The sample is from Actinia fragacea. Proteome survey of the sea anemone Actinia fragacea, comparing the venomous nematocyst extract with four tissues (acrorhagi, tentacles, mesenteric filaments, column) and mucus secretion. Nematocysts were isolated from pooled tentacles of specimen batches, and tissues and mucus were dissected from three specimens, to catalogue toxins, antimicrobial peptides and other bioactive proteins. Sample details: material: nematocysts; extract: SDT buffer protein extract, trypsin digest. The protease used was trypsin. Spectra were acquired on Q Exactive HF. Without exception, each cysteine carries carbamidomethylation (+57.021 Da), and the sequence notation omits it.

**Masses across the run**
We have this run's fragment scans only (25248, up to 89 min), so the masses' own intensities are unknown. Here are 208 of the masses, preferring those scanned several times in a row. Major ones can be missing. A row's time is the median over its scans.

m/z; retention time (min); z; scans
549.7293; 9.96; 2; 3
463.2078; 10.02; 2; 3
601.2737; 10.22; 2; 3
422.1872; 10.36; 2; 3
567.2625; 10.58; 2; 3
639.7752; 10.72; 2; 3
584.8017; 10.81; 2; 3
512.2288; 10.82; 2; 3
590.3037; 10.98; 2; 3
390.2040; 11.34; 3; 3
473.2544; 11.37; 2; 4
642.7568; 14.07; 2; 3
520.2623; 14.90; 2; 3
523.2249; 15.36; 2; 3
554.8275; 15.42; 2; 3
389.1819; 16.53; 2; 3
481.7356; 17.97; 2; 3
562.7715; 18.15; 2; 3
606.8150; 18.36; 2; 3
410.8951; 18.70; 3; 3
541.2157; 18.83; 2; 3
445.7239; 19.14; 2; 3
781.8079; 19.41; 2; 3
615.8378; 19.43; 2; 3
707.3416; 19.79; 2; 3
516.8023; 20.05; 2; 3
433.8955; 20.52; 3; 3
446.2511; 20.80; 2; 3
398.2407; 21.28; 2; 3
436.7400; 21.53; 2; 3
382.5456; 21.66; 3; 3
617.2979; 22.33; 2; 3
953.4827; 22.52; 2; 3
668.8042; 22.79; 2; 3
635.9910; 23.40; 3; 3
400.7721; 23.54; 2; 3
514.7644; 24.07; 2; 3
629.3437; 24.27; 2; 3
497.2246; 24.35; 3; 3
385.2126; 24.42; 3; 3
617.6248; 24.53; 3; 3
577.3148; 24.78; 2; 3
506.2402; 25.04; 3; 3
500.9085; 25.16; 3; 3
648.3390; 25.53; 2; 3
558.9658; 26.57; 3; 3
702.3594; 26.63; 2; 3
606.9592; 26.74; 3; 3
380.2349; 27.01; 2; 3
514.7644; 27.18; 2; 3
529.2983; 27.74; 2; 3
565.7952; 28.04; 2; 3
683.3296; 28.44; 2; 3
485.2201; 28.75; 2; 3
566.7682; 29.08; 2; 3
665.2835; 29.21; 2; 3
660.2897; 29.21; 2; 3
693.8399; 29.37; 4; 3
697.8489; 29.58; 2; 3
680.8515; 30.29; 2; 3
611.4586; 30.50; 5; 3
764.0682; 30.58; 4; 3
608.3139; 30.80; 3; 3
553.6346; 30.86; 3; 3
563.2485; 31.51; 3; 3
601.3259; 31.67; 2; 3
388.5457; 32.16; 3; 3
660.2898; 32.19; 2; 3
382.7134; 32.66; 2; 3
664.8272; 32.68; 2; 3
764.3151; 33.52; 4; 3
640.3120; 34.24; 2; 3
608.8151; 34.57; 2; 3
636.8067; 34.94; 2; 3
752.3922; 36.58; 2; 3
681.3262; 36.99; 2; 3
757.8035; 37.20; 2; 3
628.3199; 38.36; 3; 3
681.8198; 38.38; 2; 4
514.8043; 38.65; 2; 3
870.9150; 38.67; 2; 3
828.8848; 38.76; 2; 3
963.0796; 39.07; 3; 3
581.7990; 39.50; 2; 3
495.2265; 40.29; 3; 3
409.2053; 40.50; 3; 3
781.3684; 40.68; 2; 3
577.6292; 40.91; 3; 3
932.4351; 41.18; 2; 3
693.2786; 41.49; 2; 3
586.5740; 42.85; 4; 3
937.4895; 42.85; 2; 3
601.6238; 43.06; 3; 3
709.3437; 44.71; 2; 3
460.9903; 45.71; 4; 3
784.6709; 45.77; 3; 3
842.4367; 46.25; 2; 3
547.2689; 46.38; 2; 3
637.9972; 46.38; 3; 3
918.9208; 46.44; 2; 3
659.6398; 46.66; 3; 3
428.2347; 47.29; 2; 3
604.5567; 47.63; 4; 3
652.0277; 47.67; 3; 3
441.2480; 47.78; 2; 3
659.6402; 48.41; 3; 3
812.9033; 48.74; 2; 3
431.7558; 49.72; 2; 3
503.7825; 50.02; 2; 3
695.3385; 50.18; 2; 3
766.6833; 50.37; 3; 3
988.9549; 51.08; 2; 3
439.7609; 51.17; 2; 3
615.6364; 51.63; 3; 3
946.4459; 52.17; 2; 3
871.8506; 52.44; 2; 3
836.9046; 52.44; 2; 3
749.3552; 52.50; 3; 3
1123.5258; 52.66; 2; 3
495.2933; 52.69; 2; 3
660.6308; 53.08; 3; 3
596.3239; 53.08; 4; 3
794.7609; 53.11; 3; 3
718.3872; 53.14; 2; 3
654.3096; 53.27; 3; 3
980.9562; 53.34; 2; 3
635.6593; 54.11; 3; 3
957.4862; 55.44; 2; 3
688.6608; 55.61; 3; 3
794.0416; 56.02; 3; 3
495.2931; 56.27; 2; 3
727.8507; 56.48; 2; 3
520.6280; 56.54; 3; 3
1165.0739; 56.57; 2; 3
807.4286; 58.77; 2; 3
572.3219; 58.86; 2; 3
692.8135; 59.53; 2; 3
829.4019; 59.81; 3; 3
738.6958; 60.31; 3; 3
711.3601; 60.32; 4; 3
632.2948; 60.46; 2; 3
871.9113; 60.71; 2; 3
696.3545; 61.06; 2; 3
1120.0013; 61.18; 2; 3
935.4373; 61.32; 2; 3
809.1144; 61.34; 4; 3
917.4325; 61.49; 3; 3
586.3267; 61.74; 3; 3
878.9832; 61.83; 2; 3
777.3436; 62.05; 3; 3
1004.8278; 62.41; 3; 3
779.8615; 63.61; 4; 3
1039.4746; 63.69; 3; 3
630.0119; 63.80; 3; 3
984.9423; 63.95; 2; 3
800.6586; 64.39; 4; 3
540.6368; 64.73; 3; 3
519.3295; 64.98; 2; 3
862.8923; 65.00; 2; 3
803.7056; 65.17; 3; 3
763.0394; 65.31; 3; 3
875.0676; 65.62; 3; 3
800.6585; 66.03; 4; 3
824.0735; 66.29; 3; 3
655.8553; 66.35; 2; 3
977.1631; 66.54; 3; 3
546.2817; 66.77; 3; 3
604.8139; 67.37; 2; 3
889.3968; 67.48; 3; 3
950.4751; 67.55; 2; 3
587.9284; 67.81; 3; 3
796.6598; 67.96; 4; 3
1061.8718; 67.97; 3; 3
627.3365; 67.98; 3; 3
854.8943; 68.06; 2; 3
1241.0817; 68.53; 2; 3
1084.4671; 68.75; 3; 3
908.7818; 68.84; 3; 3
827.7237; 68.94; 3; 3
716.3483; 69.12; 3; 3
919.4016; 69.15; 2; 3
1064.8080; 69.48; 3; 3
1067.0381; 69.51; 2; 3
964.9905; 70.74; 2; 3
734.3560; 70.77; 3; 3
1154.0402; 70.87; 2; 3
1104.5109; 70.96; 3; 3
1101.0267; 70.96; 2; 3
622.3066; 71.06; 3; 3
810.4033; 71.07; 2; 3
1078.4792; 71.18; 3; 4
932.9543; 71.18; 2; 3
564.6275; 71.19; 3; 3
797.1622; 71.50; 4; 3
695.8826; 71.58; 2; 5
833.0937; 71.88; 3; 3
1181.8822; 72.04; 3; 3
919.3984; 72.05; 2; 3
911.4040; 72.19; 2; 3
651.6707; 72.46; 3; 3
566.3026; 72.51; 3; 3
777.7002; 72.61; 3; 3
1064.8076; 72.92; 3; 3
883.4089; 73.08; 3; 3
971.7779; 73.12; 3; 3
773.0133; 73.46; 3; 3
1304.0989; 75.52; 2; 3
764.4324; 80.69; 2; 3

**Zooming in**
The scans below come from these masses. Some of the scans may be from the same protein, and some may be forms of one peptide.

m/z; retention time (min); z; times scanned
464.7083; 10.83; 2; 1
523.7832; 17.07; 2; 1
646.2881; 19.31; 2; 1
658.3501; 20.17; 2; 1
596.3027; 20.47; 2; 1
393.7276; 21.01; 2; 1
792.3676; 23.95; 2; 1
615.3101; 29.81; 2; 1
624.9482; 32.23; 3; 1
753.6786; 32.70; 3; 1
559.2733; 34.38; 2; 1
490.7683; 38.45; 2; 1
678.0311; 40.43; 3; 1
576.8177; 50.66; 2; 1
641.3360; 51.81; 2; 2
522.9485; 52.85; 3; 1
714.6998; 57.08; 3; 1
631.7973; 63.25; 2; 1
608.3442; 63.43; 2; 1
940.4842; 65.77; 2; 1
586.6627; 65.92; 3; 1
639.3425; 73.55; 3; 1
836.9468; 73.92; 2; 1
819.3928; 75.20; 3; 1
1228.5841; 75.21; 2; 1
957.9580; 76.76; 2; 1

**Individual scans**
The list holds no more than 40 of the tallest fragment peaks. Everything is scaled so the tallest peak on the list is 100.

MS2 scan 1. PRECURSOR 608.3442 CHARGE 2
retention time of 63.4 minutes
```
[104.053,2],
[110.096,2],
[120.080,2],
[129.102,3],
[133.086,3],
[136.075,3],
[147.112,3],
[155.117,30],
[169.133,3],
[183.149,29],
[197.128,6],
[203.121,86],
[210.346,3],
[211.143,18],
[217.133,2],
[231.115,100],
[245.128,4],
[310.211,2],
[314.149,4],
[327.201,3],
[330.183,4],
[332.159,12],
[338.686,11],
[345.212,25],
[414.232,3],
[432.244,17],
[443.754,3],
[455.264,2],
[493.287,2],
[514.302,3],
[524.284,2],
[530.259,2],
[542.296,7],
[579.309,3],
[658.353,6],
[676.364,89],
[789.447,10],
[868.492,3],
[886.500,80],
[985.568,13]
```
Proposed sequence: VMVPLPFSPTK, 99%
From: Protein NipSnap homolog 1-like (LOC116293613, A0A6P8HWA2, Actinia tenebrosa)
Peak annotations: 104.053 = Imm-M, 120.080 = Imm-F, 129.102 = y1-18, 147.112 = y1, 169.133 = internal-VP-28, 183.149 = internal-PL-28, 197.128 = internal-VP, 203.121 = a2, 211.143 = internal-PL, 217.133 = internal-PF-28, 231.115 = b2, 245.128 = internal-PF, 310.211 = internal-VPL, 314.149 = internal-PFS-18, 327.201 = y3-18, 330.183 = b3, 332.159 = internal-PFS, 338.686 = y6^2, 345.212 = y3, 414.232 = y4-18, 432.244 = y4, 443.754 = y8^2, 455.264 = internal-PLPF, 493.287 = y9^2, 530.259 = internal-PFSPT, 542.296 = internal-PLPFS, 579.309 = y5, 658.353 = y6-18, 676.364 = y6, 789.447 = y7, 868.492 = y8-18, 886.500 = y8, 985.568 = y9

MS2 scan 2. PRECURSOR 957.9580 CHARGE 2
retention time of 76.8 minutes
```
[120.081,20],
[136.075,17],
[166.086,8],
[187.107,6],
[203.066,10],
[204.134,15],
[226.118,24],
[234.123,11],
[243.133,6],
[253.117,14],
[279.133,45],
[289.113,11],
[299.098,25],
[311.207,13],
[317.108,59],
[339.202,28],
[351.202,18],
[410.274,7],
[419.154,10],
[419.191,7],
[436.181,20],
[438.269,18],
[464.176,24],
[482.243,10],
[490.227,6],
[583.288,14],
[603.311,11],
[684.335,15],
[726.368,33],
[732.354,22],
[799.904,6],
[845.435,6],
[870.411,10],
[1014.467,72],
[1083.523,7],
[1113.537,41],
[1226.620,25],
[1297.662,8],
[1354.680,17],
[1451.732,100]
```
Proposed sequence: DSNFPGALVGSWTTMFGK, 99%
From: Protein NipSnap homolog 1-like (LOC116293613, A0A6P8HWA2, Actinia tenebrosa)
Peak annotations: 120.081 = Imm-F, 187.107 = y2-17, 203.066 = b2, 204.134 = y2, 226.118 = internal-PGA, 289.113 = a3, 299.098 = b3-18, 317.108 = b3, 339.202 = internal-PGAL, 351.202 = y3, 436.181 = a4, 438.269 = internal-PGALV, 464.176 = b4, 482.243 = y4, 583.288 = y5, 684.335 = y6, 726.368 = y14^2, 799.904 = y15^2, 870.411 = y7, 1014.467 = y9, 1113.537 = y10, 1226.620 = y11, 1297.662 = y12, 1354.680 = y13, 1451.732 = y14

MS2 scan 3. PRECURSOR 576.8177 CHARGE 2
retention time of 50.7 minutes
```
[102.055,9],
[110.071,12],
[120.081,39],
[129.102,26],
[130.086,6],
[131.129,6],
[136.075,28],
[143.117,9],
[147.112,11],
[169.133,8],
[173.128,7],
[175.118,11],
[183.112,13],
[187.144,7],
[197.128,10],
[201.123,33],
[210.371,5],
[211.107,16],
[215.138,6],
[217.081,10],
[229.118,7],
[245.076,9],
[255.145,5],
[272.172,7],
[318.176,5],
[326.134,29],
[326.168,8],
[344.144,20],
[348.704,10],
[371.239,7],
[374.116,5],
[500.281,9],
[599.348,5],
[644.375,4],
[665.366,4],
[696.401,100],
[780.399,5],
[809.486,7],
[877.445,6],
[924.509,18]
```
Proposed sequence: EVDIPVEVPR, 99%
From: Filamin-A-like (LOC116303125, A0A6P8IN39, Actinia tenebrosa)
Peak annotations: 102.055 = a1, 169.133 = internal-PV-28, 175.118 = y1, 197.128 = internal-PV, 201.123 = a2, 211.107 = b2-18, 229.118 = b2, 255.145 = y2-17, 272.172 = y2, 326.134 = b3-18, 326.168 = internal-DIP, 344.144 = b3, 348.704 = y6^2, 371.239 = y3, 500.281 = y4, 599.348 = y5, 696.401 = y6, 809.486 = y7, 924.509 = y8

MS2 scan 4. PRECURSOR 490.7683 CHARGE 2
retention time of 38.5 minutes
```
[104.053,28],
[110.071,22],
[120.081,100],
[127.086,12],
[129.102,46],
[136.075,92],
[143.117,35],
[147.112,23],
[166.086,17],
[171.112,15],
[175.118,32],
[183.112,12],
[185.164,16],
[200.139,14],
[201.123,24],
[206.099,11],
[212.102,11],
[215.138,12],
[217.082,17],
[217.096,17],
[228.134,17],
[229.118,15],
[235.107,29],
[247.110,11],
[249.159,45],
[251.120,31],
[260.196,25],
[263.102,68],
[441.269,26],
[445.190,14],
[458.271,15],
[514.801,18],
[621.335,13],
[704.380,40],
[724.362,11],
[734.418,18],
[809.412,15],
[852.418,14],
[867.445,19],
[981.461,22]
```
Proposed sequence: LYSEIDIK, 98%
From: 116 kDa U5 small nuclear ribonucleoprotein component (LOC116306619, A0A6P8IZD7, Actinia tenebrosa)
Peak annotations: 129.102 = y1-18, 136.075 = Imm-Y, 147.112 = y1, 249.159 = a2, 260.196 = y2, 445.190 = internal-SEID, 704.380 = y6, 867.445 = y7

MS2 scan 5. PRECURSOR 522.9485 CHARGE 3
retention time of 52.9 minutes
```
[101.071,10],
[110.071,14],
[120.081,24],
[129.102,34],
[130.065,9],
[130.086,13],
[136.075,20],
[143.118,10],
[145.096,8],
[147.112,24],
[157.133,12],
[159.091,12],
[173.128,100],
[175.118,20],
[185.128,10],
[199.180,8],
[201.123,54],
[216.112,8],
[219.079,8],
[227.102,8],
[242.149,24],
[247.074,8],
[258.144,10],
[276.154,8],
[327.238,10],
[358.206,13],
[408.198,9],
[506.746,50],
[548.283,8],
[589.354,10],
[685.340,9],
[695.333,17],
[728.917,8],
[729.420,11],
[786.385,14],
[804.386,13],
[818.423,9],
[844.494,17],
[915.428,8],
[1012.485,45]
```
Proposed sequence: no peptide assigned

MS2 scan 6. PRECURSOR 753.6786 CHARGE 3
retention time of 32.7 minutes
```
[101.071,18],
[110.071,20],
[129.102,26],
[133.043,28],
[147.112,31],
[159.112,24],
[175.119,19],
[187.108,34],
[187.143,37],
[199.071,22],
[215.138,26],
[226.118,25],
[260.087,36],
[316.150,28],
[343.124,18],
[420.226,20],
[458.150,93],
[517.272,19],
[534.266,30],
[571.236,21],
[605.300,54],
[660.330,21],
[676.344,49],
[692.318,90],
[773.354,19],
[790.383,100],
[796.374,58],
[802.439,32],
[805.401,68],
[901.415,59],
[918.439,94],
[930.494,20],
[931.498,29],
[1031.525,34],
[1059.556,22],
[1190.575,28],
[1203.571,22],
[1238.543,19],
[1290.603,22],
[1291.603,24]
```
Proposed sequence: AMIHNQTPQCCLISGESGAGK, 90%
From: non-specific serine/threonine protein kinase (LOC116303209, A0A6P8INW3, Actinia tenebrosa)
Peak annotations: 101.071 = Imm-Q, 110.071 = Imm-H, 129.102 = y1-18, 133.043 = Imm-C(cam), 147.112 = y1, 187.108 = y2-17, 692.318 = y8, 796.374 = b7, 805.401 = y9, 1238.543 = y12

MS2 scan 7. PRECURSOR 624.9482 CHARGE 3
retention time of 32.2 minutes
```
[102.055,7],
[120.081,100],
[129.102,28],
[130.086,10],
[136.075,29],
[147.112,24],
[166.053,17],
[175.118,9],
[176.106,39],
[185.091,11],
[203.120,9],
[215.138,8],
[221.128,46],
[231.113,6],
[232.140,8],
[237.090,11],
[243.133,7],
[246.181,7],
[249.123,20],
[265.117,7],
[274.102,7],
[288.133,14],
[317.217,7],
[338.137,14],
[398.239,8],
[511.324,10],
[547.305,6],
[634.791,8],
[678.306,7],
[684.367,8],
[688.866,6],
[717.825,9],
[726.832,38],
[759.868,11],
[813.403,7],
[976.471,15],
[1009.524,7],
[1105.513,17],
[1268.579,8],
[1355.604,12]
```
Proposed sequence: FTGDPSYEYEHTEAVK, 99%
From: Radial spoke head protein 9 homolog (LOC116301125, A0A6P8IGX5, Actinia tenebrosa)
Peak annotations: 102.055 = Imm-E, 120.081 = Imm-F, 129.102 = y1-18, 130.086 = y1-17, 136.075 = Imm-Y, 147.112 = y1, 185.091 = internal-PS, 221.128 = a2, 231.113 = b2-18, 246.181 = y2, 249.123 = b2, 274.102 = internal-TGD, 288.133 = b3-18, 317.217 = y3, 547.305 = y5, 634.791 = y10^2, 678.306 = y11^2, 684.367 = y6, 717.825 = y12-18^2, 726.832 = y12^2, 813.403 = y7, 976.471 = y8, 1105.513 = y9, 1268.579 = y10, 1355.604 = y11

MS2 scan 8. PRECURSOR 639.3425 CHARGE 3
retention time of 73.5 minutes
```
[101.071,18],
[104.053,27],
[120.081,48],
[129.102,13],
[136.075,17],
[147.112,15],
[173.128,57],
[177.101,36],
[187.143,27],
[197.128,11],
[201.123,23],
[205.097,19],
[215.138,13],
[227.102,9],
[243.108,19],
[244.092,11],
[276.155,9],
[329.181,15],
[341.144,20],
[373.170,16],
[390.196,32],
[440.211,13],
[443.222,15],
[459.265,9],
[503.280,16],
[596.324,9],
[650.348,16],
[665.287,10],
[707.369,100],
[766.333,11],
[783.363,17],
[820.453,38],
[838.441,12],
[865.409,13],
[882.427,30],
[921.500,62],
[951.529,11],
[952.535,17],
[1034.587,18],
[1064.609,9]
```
Proposed sequence: SIQNPENVLTIGFLNEK, 99%
From: 5'-nucleotidase (LOC116302708, A0A6P8IMA7, Actinia tenebrosa)
Peak annotations: 101.071 = Imm-Q, 120.081 = Imm-F, 129.102 = y1-18, 147.112 = y1, 173.128 = a2, 177.101 = internal-GF-28, 187.143 = internal-LT-28, 197.128 = internal-LT-18, 201.123 = b2, 205.097 = internal-GF, 215.138 = internal-LT, 227.102 = internal-PE, 243.108 = internal-QN, 244.092 = internal-EN, 276.155 = y2, 329.181 = b3, 341.144 = internal-NPE, 373.170 = y3-17, 390.196 = y3, 440.211 = internal-PENV, 443.222 = b4, 503.280 = y4, 650.348 = y5, 707.369 = y6, 766.333 = b7-17, 783.363 = b7, 820.453 = y7, 865.409 = b8-17, 882.427 = b8, 921.500 = y8, 1034.587 = y9

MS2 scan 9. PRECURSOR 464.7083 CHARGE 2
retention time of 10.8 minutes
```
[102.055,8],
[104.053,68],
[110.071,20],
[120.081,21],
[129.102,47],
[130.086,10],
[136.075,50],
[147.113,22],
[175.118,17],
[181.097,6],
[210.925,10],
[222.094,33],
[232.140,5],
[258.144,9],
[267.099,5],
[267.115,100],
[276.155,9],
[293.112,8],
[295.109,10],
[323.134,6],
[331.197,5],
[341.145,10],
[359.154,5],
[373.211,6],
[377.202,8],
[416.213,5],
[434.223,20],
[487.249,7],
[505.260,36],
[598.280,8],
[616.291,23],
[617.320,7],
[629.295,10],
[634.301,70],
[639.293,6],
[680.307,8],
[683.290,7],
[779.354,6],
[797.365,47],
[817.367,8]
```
Proposed sequence: MYEAGTEK, 99%
From: 5'-nucleotidase (LOC116302708, A0A6P8IMA7, Actinia tenebrosa)
Peak annotations: 102.055 = Imm-E, 104.053 = Imm-M, 129.102 = y1-18, 130.086 = y1-17, 136.075 = Imm-Y, 147.113 = y1, 258.144 = y2-18, 267.115 = a2, 276.155 = y2, 293.112 = internal-YE, 295.109 = b2, 359.154 = internal-EAGT, 377.202 = y3, 416.213 = y4-18, 434.223 = y4, 487.249 = y5-18, 505.260 = y5, 616.291 = y6-18, 634.301 = y6, 779.354 = y7-18, 797.365 = y7

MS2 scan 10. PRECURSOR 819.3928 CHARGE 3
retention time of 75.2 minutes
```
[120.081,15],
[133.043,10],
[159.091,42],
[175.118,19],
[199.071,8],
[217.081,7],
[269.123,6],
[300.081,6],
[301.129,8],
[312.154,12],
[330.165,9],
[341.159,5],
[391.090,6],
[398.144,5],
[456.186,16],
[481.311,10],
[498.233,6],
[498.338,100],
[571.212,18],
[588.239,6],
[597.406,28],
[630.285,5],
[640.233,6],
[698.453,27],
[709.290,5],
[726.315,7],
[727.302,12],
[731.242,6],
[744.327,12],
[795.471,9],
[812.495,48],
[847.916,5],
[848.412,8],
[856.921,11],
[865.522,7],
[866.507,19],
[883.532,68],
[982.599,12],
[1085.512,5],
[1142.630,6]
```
Proposed sequence: ESLWNNPGWDDCVANTVPLIR, 99%
From: Protein NipSnap homolog 1-like (LOC116293613, A0A6P8HWA2, Actinia tenebrosa)
Peak annotations: 133.043 = Imm-C(cam), 159.091 = Imm-W, 175.118 = y1, 199.071 = b2-18, 217.081 = b2, 269.123 = internal-NPG, 301.129 = internal-WN, 312.154 = b3-18, 330.165 = b3, 341.159 = internal-PGW, 391.090 = internal-DDC, 456.186 = internal-PGWD, 481.311 = y4-17, 498.233 = b4-18, 498.338 = y4, 571.212 = internal-PGWDD, 597.406 = y5, 630.285 = b5, 698.453 = y6, 726.315 = b6-18, 727.302 = b6-17, 731.242 = internal-PGWDDC, 744.327 = b6, 795.471 = y7-17, 812.495 = y7, 847.916 = y15-18^2, 848.412 = y15-17^2, 856.921 = y15^2, 865.522 = y8-18, 866.507 = y8-17, 883.532 = y8, 982.599 = y9, 1142.630 = y10

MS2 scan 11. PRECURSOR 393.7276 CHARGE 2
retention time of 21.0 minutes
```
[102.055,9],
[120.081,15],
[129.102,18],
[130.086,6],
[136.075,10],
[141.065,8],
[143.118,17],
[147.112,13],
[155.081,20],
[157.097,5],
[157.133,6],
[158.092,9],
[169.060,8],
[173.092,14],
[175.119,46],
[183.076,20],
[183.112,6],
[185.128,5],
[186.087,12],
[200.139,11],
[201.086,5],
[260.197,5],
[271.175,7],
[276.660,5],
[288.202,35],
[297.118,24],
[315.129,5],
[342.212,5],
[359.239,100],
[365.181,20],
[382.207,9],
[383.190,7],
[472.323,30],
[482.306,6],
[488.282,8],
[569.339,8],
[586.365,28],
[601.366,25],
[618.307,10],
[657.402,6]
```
Proposed sequence: EANIALR, 98%
From: 5'-nucleotidase (LOC116302708, A0A6P8IMA7, Actinia tenebrosa)
Peak annotations: 102.055 = a1, 157.133 = internal-IA-28, 158.092 = y1-17, 173.092 = a2, 175.119 = y1, 183.076 = b2-18, 185.128 = internal-IA, 186.087 = internal-AN, 201.086 = b2, 271.175 = y2-17, 288.202 = y2, 297.118 = b3-18, 315.129 = b3, 342.212 = y3-17, 359.239 = y3, 472.323 = y4, 569.339 = y5-17, 586.365 = y5, 657.402 = y6

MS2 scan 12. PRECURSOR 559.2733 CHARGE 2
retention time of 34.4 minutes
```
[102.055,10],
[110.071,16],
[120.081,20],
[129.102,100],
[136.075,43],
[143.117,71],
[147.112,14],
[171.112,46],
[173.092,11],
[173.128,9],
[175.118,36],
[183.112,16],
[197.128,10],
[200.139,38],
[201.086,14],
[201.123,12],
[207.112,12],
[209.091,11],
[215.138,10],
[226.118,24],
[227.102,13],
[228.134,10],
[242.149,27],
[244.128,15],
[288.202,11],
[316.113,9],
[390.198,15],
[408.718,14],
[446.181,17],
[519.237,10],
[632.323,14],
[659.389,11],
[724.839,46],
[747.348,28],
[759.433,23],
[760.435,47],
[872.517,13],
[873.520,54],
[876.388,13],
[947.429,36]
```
Proposed sequence: GLAEDIENEK, 99%
From: 116 kDa U5 small nuclear ribonucleoprotein component (LOC116306619, A0A6P8IZD7, Actinia tenebrosa)
Peak annotations: 102.055 = Imm-E, 129.102 = y1-18, 143.117 = a2, 147.112 = y1, 171.112 = b2, 242.149 = b3, 316.113 = internal-AED, 390.198 = y3, 519.237 = y4, 632.323 = y5, 747.348 = y6, 876.388 = y7, 947.429 = y8

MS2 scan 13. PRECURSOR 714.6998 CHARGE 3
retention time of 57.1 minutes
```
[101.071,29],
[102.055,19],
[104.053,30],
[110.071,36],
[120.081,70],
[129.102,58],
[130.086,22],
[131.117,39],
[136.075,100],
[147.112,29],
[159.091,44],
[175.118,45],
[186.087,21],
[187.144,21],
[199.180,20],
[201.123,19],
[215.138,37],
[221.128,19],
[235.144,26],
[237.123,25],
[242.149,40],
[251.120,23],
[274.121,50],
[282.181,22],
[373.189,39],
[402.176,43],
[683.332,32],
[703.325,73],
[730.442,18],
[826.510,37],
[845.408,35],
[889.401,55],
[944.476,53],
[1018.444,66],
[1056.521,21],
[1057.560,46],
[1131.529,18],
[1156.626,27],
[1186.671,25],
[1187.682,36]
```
Proposed sequence: TYHLKPGTLIEWGNNWGR, 90%
From: Protein NipSnap homolog 1-like (LOC116293613, A0A6P8HWA2, Actinia tenebrosa)
Peak annotations: 102.055 = Imm-E, 110.071 = Imm-H, 136.075 = Imm-Y, 159.091 = Imm-W, 175.118 = y1, 237.123 = a2, 402.176 = b3, 703.325 = y6, 889.401 = y7, 1018.444 = y8, 1131.529 = y9

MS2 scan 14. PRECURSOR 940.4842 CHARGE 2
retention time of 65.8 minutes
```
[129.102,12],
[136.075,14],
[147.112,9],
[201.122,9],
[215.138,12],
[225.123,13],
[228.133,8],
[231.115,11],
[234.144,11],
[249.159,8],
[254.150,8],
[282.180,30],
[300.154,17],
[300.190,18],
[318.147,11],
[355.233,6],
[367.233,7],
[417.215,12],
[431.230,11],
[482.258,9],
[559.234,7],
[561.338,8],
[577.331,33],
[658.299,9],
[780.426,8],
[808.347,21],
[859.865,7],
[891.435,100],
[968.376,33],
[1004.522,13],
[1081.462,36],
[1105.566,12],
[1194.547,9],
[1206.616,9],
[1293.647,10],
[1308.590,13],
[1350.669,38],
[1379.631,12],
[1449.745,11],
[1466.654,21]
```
Proposed sequence: ISVMVGSTTLPGCPFVSK, 99%
From: Filamin-A-like (LOC116303125, A0A6P8IN39, Actinia tenebrosa)
Peak annotations: 129.102 = y1-18, 147.112 = y1, 201.122 = b2, 215.138 = internal-TL, 231.115 = internal-VM, 234.144 = y2, 282.180 = b3-18, 300.190 = b3, 318.147 = internal-SVM, 417.215 = internal-SVMV, 431.230 = b4, 559.234 = internal-PGCPF, 577.331 = y5, 658.299 = internal-PGCPFV, 891.435 = y8, 1004.522 = y9, 1105.566 = y10, 1206.616 = y11, 1293.647 = y12, 1350.669 = y13, 1449.745 = y14

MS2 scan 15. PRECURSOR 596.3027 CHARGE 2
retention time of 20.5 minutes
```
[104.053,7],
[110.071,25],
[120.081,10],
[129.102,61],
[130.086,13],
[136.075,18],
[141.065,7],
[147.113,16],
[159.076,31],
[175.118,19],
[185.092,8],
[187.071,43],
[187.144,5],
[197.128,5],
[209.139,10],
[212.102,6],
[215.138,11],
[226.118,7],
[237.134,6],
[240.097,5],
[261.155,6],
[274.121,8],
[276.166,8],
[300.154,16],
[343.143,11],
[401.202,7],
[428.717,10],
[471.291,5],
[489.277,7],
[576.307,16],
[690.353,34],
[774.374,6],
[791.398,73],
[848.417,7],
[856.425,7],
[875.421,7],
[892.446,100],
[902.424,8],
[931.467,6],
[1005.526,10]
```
Proposed sequence: DALTTNSNVTR, 99%
From: non-specific serine/threonine protein kinase (LOC116303209, A0A6P8INW3, Actinia tenebrosa)
Peak annotations: 159.076 = a2, 175.118 = y1, 187.071 = b2, 187.144 = internal-LT-28, 197.128 = internal-LT-18, 215.138 = internal-LT, 276.166 = y2, 300.154 = b3, 401.202 = b4, 489.277 = y4, 576.307 = y5, 690.353 = y6, 774.374 = y7-17, 791.398 = y7, 875.421 = y8-17, 892.446 = y8, 1005.526 = y9

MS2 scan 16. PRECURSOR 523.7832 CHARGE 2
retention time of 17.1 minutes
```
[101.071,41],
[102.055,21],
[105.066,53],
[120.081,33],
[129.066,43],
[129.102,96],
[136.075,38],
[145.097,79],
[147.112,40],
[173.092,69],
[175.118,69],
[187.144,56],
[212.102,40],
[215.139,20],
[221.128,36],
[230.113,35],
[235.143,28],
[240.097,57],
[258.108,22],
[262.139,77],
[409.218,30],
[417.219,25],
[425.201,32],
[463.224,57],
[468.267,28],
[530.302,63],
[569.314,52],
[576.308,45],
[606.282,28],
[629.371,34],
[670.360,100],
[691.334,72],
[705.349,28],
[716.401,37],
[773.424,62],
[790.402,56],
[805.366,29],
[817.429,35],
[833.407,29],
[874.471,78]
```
Proposed sequence: TATGSVLQNR, 99%
From: Radial spoke head protein 9 homolog (LOC116301125, A0A6P8IGX5, Actinia tenebrosa)
Peak annotations: 101.071 = Imm-Q, 145.097 = a2, 173.092 = b2, 175.118 = y1, 212.102 = internal-ATG-18, 230.113 = internal-ATG, 417.219 = y3, 530.302 = y4, 629.371 = y5, 716.401 = y6, 773.424 = y7, 874.471 = y8

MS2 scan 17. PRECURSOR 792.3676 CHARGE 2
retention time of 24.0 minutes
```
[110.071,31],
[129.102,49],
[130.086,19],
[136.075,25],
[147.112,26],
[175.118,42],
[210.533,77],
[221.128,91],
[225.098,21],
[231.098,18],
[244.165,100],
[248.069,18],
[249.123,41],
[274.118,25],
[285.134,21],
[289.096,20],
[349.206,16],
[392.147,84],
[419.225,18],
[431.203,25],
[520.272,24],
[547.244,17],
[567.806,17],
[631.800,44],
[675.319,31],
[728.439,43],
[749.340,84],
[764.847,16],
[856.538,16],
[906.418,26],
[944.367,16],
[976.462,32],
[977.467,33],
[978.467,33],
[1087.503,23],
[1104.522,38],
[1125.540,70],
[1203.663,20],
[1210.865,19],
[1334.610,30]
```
Proposed sequence: YASHFDVTSSSSAPK, 90%
From: Arsenite methyltransferase (LOC116304912, A0A6P8IX11, Actinia tenebrosa)
Peak annotations: 110.071 = Imm-H, 129.102 = y1-18, 130.086 = y1-17, 136.075 = Imm-Y, 147.112 = y1, 244.165 = y2, 631.800 = y12^2, 675.319 = y13^2, 978.467 = y10, 1125.540 = y11

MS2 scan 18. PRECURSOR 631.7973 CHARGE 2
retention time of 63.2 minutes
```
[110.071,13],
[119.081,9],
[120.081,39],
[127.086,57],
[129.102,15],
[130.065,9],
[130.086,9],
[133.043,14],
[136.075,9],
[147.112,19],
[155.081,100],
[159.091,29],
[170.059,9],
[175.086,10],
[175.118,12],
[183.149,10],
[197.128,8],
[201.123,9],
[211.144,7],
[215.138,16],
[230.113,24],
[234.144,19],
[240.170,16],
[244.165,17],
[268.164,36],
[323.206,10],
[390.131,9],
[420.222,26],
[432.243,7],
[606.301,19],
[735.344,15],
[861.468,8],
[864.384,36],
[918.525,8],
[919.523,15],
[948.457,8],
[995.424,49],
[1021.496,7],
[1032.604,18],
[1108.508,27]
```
Proposed sequence: GPLMEEWWSK, 99%
From: 5'-nucleotidase (LOC116302708, A0A6P8IMA7, Actinia tenebrosa)
Peak annotations: 127.086 = a2, 129.102 = y1-18, 130.086 = y1-17, 147.112 = y1, 155.081 = b2, 159.091 = Imm-W, 183.149 = internal-PL-28, 211.144 = internal-PL, 234.144 = y2, 240.170 = a3, 268.164 = b3, 390.131 = internal-MEE, 420.222 = y3, 606.301 = y4, 735.344 = y5, 864.384 = y6, 995.424 = y7, 1108.508 = y8

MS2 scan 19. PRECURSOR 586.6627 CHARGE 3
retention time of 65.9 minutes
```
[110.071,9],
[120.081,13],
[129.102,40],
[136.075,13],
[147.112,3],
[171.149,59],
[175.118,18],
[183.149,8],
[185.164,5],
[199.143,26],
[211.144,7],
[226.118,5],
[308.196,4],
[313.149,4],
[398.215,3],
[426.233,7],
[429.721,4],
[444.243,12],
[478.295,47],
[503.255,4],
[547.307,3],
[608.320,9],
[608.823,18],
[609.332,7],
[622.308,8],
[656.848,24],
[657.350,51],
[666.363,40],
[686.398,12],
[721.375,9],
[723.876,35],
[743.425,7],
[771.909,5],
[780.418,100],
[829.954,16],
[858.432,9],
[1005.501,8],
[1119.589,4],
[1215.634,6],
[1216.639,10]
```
Proposed sequence: unidentified
Some peaks fit a peptide that may have been co-isolated: SDKLPPIFHVNWFR (3+, m/z 585.98): 175.118 = y1, 444.243 = b4, 622.308 = y4, 721.375 = y5, 858.432 = y6, 1005.501 = y7, 1215.634 = y9

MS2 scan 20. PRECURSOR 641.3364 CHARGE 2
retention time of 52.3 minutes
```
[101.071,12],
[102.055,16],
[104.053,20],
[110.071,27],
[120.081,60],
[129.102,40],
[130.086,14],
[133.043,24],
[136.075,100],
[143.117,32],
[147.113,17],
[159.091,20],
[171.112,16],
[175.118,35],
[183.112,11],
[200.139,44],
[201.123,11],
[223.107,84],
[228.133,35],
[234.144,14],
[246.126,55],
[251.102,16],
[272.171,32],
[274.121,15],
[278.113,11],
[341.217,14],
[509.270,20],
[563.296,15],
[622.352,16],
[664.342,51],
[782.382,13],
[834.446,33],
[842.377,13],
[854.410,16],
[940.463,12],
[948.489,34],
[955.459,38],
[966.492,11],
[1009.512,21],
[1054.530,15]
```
Proposed sequence: GLYNGLTASVMR, 99%
From: Mitochondrial dicarboxylate carrier-like (LOC116298911, A0A6P8I7W6, Actinia tenebrosa)
Peak annotations: 104.053 = Imm-M, 136.075 = Imm-Y, 143.117 = a2, 171.112 = b2, 175.118 = y1, 563.296 = y5, 664.342 = y6, 834.446 = y8, 948.489 = y9

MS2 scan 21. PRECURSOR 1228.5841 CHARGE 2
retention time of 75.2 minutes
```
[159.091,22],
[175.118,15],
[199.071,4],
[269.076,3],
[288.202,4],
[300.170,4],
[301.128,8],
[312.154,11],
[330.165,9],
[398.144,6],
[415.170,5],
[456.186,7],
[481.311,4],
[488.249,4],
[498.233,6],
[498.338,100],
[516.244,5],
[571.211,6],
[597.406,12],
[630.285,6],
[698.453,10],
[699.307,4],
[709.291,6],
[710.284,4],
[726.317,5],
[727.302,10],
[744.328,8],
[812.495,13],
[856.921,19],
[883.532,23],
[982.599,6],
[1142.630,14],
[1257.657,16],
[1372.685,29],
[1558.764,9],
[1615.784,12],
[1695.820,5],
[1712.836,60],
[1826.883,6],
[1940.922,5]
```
The same neutral mass as scan 10, in a different charge state and at about the same time. The peaks in common include scan 10's y4, y5, y6, y7, y8, y9, y10 and y15^2.
Proposed sequence: ESLWNNPGWDDCVANTVPLIR, 99%
From: Protein NipSnap homolog 1-like (LOC116293613, A0A6P8HWA2, Actinia tenebrosa)
Peak annotations: 159.091 = Imm-W, 175.118 = y1, 199.071 = b2-18, 288.202 = y2, 300.170 = internal-LW, 301.128 = internal-WN, 312.154 = b3-18, 330.165 = b3, 415.170 = internal-WNN, 456.186 = internal-PGWD, 481.311 = y4-17, 488.249 = a4, 498.233 = b4-18, 498.338 = y4, 516.244 = b4, 571.211 = internal-PGWDD, 597.406 = y5, 630.285 = b5, 698.453 = y6, 726.317 = b6-18, 727.302 = b6-17, 744.328 = b6, 812.495 = y7, 856.921 = y15^2, 883.532 = y8, 982.599 = y9, 1142.630 = y10, 1257.657 = y11, 1372.685 = y12, 1558.764 = y13, 1615.784 = y14, 1695.820 = y15-17, 1712.836 = y15, 1826.883 = y16, 1940.922 = y17

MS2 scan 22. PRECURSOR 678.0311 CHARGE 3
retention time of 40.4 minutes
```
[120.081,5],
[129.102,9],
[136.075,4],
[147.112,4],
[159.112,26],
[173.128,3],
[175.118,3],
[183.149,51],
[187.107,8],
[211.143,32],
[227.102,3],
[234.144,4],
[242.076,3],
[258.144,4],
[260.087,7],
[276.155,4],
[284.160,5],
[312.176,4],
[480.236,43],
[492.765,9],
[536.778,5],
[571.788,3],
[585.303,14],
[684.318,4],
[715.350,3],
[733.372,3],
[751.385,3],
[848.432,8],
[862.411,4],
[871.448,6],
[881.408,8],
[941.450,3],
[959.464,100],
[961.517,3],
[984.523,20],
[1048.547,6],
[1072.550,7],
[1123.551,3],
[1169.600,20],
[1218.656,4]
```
Proposed sequence: unidentified

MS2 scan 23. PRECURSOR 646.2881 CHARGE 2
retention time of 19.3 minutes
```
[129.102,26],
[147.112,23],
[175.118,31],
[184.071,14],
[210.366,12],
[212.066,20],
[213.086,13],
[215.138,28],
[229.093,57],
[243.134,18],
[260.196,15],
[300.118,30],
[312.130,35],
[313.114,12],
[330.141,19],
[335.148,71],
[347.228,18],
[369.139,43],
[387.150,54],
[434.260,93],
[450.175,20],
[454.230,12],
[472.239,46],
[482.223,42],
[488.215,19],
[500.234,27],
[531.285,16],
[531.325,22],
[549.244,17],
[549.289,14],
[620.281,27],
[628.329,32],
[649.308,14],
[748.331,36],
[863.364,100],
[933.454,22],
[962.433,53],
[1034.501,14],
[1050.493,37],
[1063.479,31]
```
Proposed sequence: NNTVDQAVDCR, 99%
From: non-specific serine/threonine protein kinase (LOC116303209, A0A6P8INW3, Actinia tenebrosa)
Peak annotations: 175.118 = y1, 212.066 = b2-17, 229.093 = b2, 312.130 = b3-18, 313.114 = b3-17, 330.141 = b3, 335.148 = y2, 450.175 = y3, 549.244 = y4, 620.281 = y5, 748.331 = y6, 863.364 = y7, 962.433 = y8, 1063.479 = y9

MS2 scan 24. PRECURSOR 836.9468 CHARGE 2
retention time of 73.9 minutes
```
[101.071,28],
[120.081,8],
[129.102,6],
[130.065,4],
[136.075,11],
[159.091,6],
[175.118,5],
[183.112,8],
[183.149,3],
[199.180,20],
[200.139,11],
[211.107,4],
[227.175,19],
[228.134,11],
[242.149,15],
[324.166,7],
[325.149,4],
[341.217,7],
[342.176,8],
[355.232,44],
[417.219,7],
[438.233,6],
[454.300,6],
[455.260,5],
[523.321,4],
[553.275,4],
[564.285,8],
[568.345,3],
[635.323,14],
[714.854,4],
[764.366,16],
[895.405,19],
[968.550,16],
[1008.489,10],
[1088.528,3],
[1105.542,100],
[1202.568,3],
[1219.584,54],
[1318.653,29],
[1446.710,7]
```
Proposed sequence: ILQVNPLMEAFGNAR, 99%
From: non-specific serine/threonine protein kinase (LOC116303209, A0A6P8INW3, Actinia tenebrosa)
Peak annotations: 101.071 = Imm-Q, 120.081 = Imm-F, 175.118 = y1, 199.180 = a2, 200.139 = internal-QV-28, 227.175 = b2, 228.134 = internal-QV, 242.149 = internal-LQ, 341.217 = internal-LQV, 342.176 = internal-QVN, 355.232 = b3, 417.219 = y4, 454.300 = b4, 455.260 = internal-LQVN, 553.275 = y10^2, 564.285 = y5, 568.345 = b5, 635.323 = y6, 714.854 = y13-18^2, 764.366 = y7, 895.405 = y8, 1008.489 = y9, 1105.542 = y10, 1202.568 = y11-17, 1219.584 = y11, 1318.653 = y12, 1446.710 = y13

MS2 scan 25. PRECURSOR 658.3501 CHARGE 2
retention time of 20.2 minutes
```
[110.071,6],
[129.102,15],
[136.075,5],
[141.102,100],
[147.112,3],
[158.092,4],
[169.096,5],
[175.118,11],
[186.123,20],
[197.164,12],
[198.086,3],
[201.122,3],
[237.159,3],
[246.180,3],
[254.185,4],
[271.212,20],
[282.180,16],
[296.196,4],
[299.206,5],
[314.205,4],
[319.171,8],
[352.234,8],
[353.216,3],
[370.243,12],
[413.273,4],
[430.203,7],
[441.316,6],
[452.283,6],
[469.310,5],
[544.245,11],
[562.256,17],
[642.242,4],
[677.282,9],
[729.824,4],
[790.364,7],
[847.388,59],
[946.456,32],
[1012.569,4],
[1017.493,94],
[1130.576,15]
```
Proposed sequence: VKAAVEDIGEER, 45% or something unlisted, 55%
From: Lactadherin-like (LOC116289135, A0A6P8HH04, Actinia tenebrosa), if the peptide is right
Peak annotations: 158.092 = y1-17, 175.118 = y1, 271.212 = a3, 282.180 = b3-17, 299.206 = b3, 352.234 = b4-18, 353.216 = b4-17, 370.243 = b4, 441.316 = a5, 452.283 = b5-17, 469.310 = b5, 847.388 = y7, 946.456 = y8, 1017.493 = y9

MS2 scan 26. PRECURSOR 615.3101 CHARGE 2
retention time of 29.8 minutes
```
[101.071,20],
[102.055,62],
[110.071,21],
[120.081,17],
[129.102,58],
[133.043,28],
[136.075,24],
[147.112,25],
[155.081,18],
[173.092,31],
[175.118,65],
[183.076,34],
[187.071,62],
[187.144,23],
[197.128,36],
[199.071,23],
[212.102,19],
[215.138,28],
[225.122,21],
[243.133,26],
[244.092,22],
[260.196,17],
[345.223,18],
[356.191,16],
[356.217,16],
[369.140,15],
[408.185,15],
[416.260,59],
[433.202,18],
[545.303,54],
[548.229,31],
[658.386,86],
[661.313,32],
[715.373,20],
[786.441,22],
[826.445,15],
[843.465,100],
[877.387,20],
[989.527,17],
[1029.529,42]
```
Proposed sequence: EAGEGQLEAAVR, 99%
From: Filamin-A-like (LOC116303125, A0A6P8IN39, Actinia tenebrosa)
Peak annotations: 101.071 = Imm-Q, 102.055 = a1, 173.092 = a2, 175.118 = y1, 183.076 = b2-18, 187.071 = internal-GE, 215.138 = internal-LE-28, 225.122 = internal-LE-18, 243.133 = internal-LE, 244.092 = internal-GEG, 345.223 = y3, 369.140 = b4-18, 416.260 = y4, 545.303 = y5, 658.386 = y6, 786.441 = y7, 826.445 = y8-17, 843.465 = y8, 1029.529 = y10

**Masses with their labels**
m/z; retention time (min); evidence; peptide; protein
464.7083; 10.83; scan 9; MYEAGTEK; 5'-nucleotidase (A0A6P8IMA7)
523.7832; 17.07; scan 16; TATGSVLQNR; Radial spoke head protein 9 homolog (A0A6P8IGX5)
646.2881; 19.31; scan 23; NNTVDQAVDCR; non-specific serine/threonine protein kinase (A0A6P8INW3)
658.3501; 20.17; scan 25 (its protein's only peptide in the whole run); VKAAVEDIGEER (only a guess); Lactadherin-like (A0A6P8HH04), if the peptide is right (rests on one peptide)
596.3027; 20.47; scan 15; DALTTNSNVTR; non-specific serine/threonine protein kinase (A0A6P8INW3)
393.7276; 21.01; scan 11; EANIALR; 5'-nucleotidase (A0A6P8IMA7)
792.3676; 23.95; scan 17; YASHFDVTSSSSAPK; Arsenite methyltransferase (A0A6P8IX11)
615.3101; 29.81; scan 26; EAGEGQLEAAVR; Filamin-A-like (A0A6P8IN39)
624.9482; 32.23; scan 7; FTGDPSYEYEHTEAVK; Radial spoke head protein 9 homolog (A0A6P8IGX5)
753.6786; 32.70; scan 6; AMIHNQTPQCCLISGESGAGK; non-specific serine/threonine protein kinase (A0A6P8INW3)
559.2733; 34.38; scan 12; GLAEDIENEK; 116 kDa U5 small nuclear ribonucleoprotein component (A0A6P8IZD7)
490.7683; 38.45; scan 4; LYSEIDIK; 116 kDa U5 small nuclear ribonucleoprotein component (A0A6P8IZD7)
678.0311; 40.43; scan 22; unknown; -
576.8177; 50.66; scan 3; EVDIPVEVPR; Filamin-A-like (A0A6P8IN39)
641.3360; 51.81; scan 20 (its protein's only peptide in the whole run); GLYNGLTASVMR; Mitochondrial dicarboxylate carrier-like (A0A6P8I7W6) (rests on one peptide)
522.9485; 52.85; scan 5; unknown; -
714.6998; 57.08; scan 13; TYHLKPGTLIEWGNNWGR; Protein NipSnap homolog 1-like (A0A6P8HWA2)
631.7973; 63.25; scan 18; GPLMEEWWSK; 5'-nucleotidase (A0A6P8IMA7)
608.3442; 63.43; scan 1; VMVPLPFSPTK; Protein NipSnap homolog 1-like (A0A6P8HWA2)
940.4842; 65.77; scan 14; ISVMVGSTTLPGCPFVSK; Filamin-A-like (A0A6P8IN39)
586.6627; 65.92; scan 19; unknown; -
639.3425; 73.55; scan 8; SIQNPENVLTIGFLNEK; 5'-nucleotidase (A0A6P8IMA7)
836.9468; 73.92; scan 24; ILQVNPLMEAFGNAR; non-specific serine/threonine protein kinase (A0A6P8INW3)
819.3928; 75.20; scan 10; ESLWNNPGWDDCVANTVPLIR; Protein NipSnap homolog 1-like (A0A6P8HWA2)
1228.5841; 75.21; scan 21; ESLWNNPGWDDCVANTVPLIR; Protein NipSnap homolog 1-like (A0A6P8HWA2)
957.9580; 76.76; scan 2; DSNFPGALVGSWTTMFGK; Protein NipSnap homolog 1-like (A0A6P8HWA2)

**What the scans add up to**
- Scans 1, 2, 10, 13 and 21: 4 peptides of Protein NipSnap homolog 1-like (LOC116293613, A0A6P8HWA2, Actinia tenebrosa). These scans cover residues 102-119, 190-207, 249-269 and 275-285 of its 285 residues.
- Scans 3, 14 and 26: 3 peptides of Filamin-A-like (LOC116303125, A0A6P8IN39, Actinia tenebrosa). These scans cover residues 532-549 and 758-779 of its 1630 residues.
- Scans 4 and 12: 2 peptides of 116 kDa U5 small nuclear ribonucleoprotein component (LOC116306619, A0A6P8IZD7, Actinia tenebrosa). These scans cover residues 647-654 and 695-704 of its 972 residues.
- Scans 6, 15, 23 and 24: 4 peptides of non-specific serine/threonine protein kinase (LOC116303209, A0A6P8INW3, Actinia tenebrosa). These scans cover residues 250-270, 296-310, 481-491 and 498-508 of its 1606 residues.
- Scans 7 and 16: 2 peptides of Radial spoke head protein 9 homolog (LOC116301125, A0A6P8IGX5, Actinia tenebrosa). These scans cover residues 103-118 and 166-175 of its 281 residues.
- Scans 8, 9, 11 and 18: 4 peptides of 5'-nucleotidase (LOC116302708, A0A6P8IMA7, Actinia tenebrosa). These scans cover residues 70-77, 140-149, 170-176 and 280-296 of its 331 residues.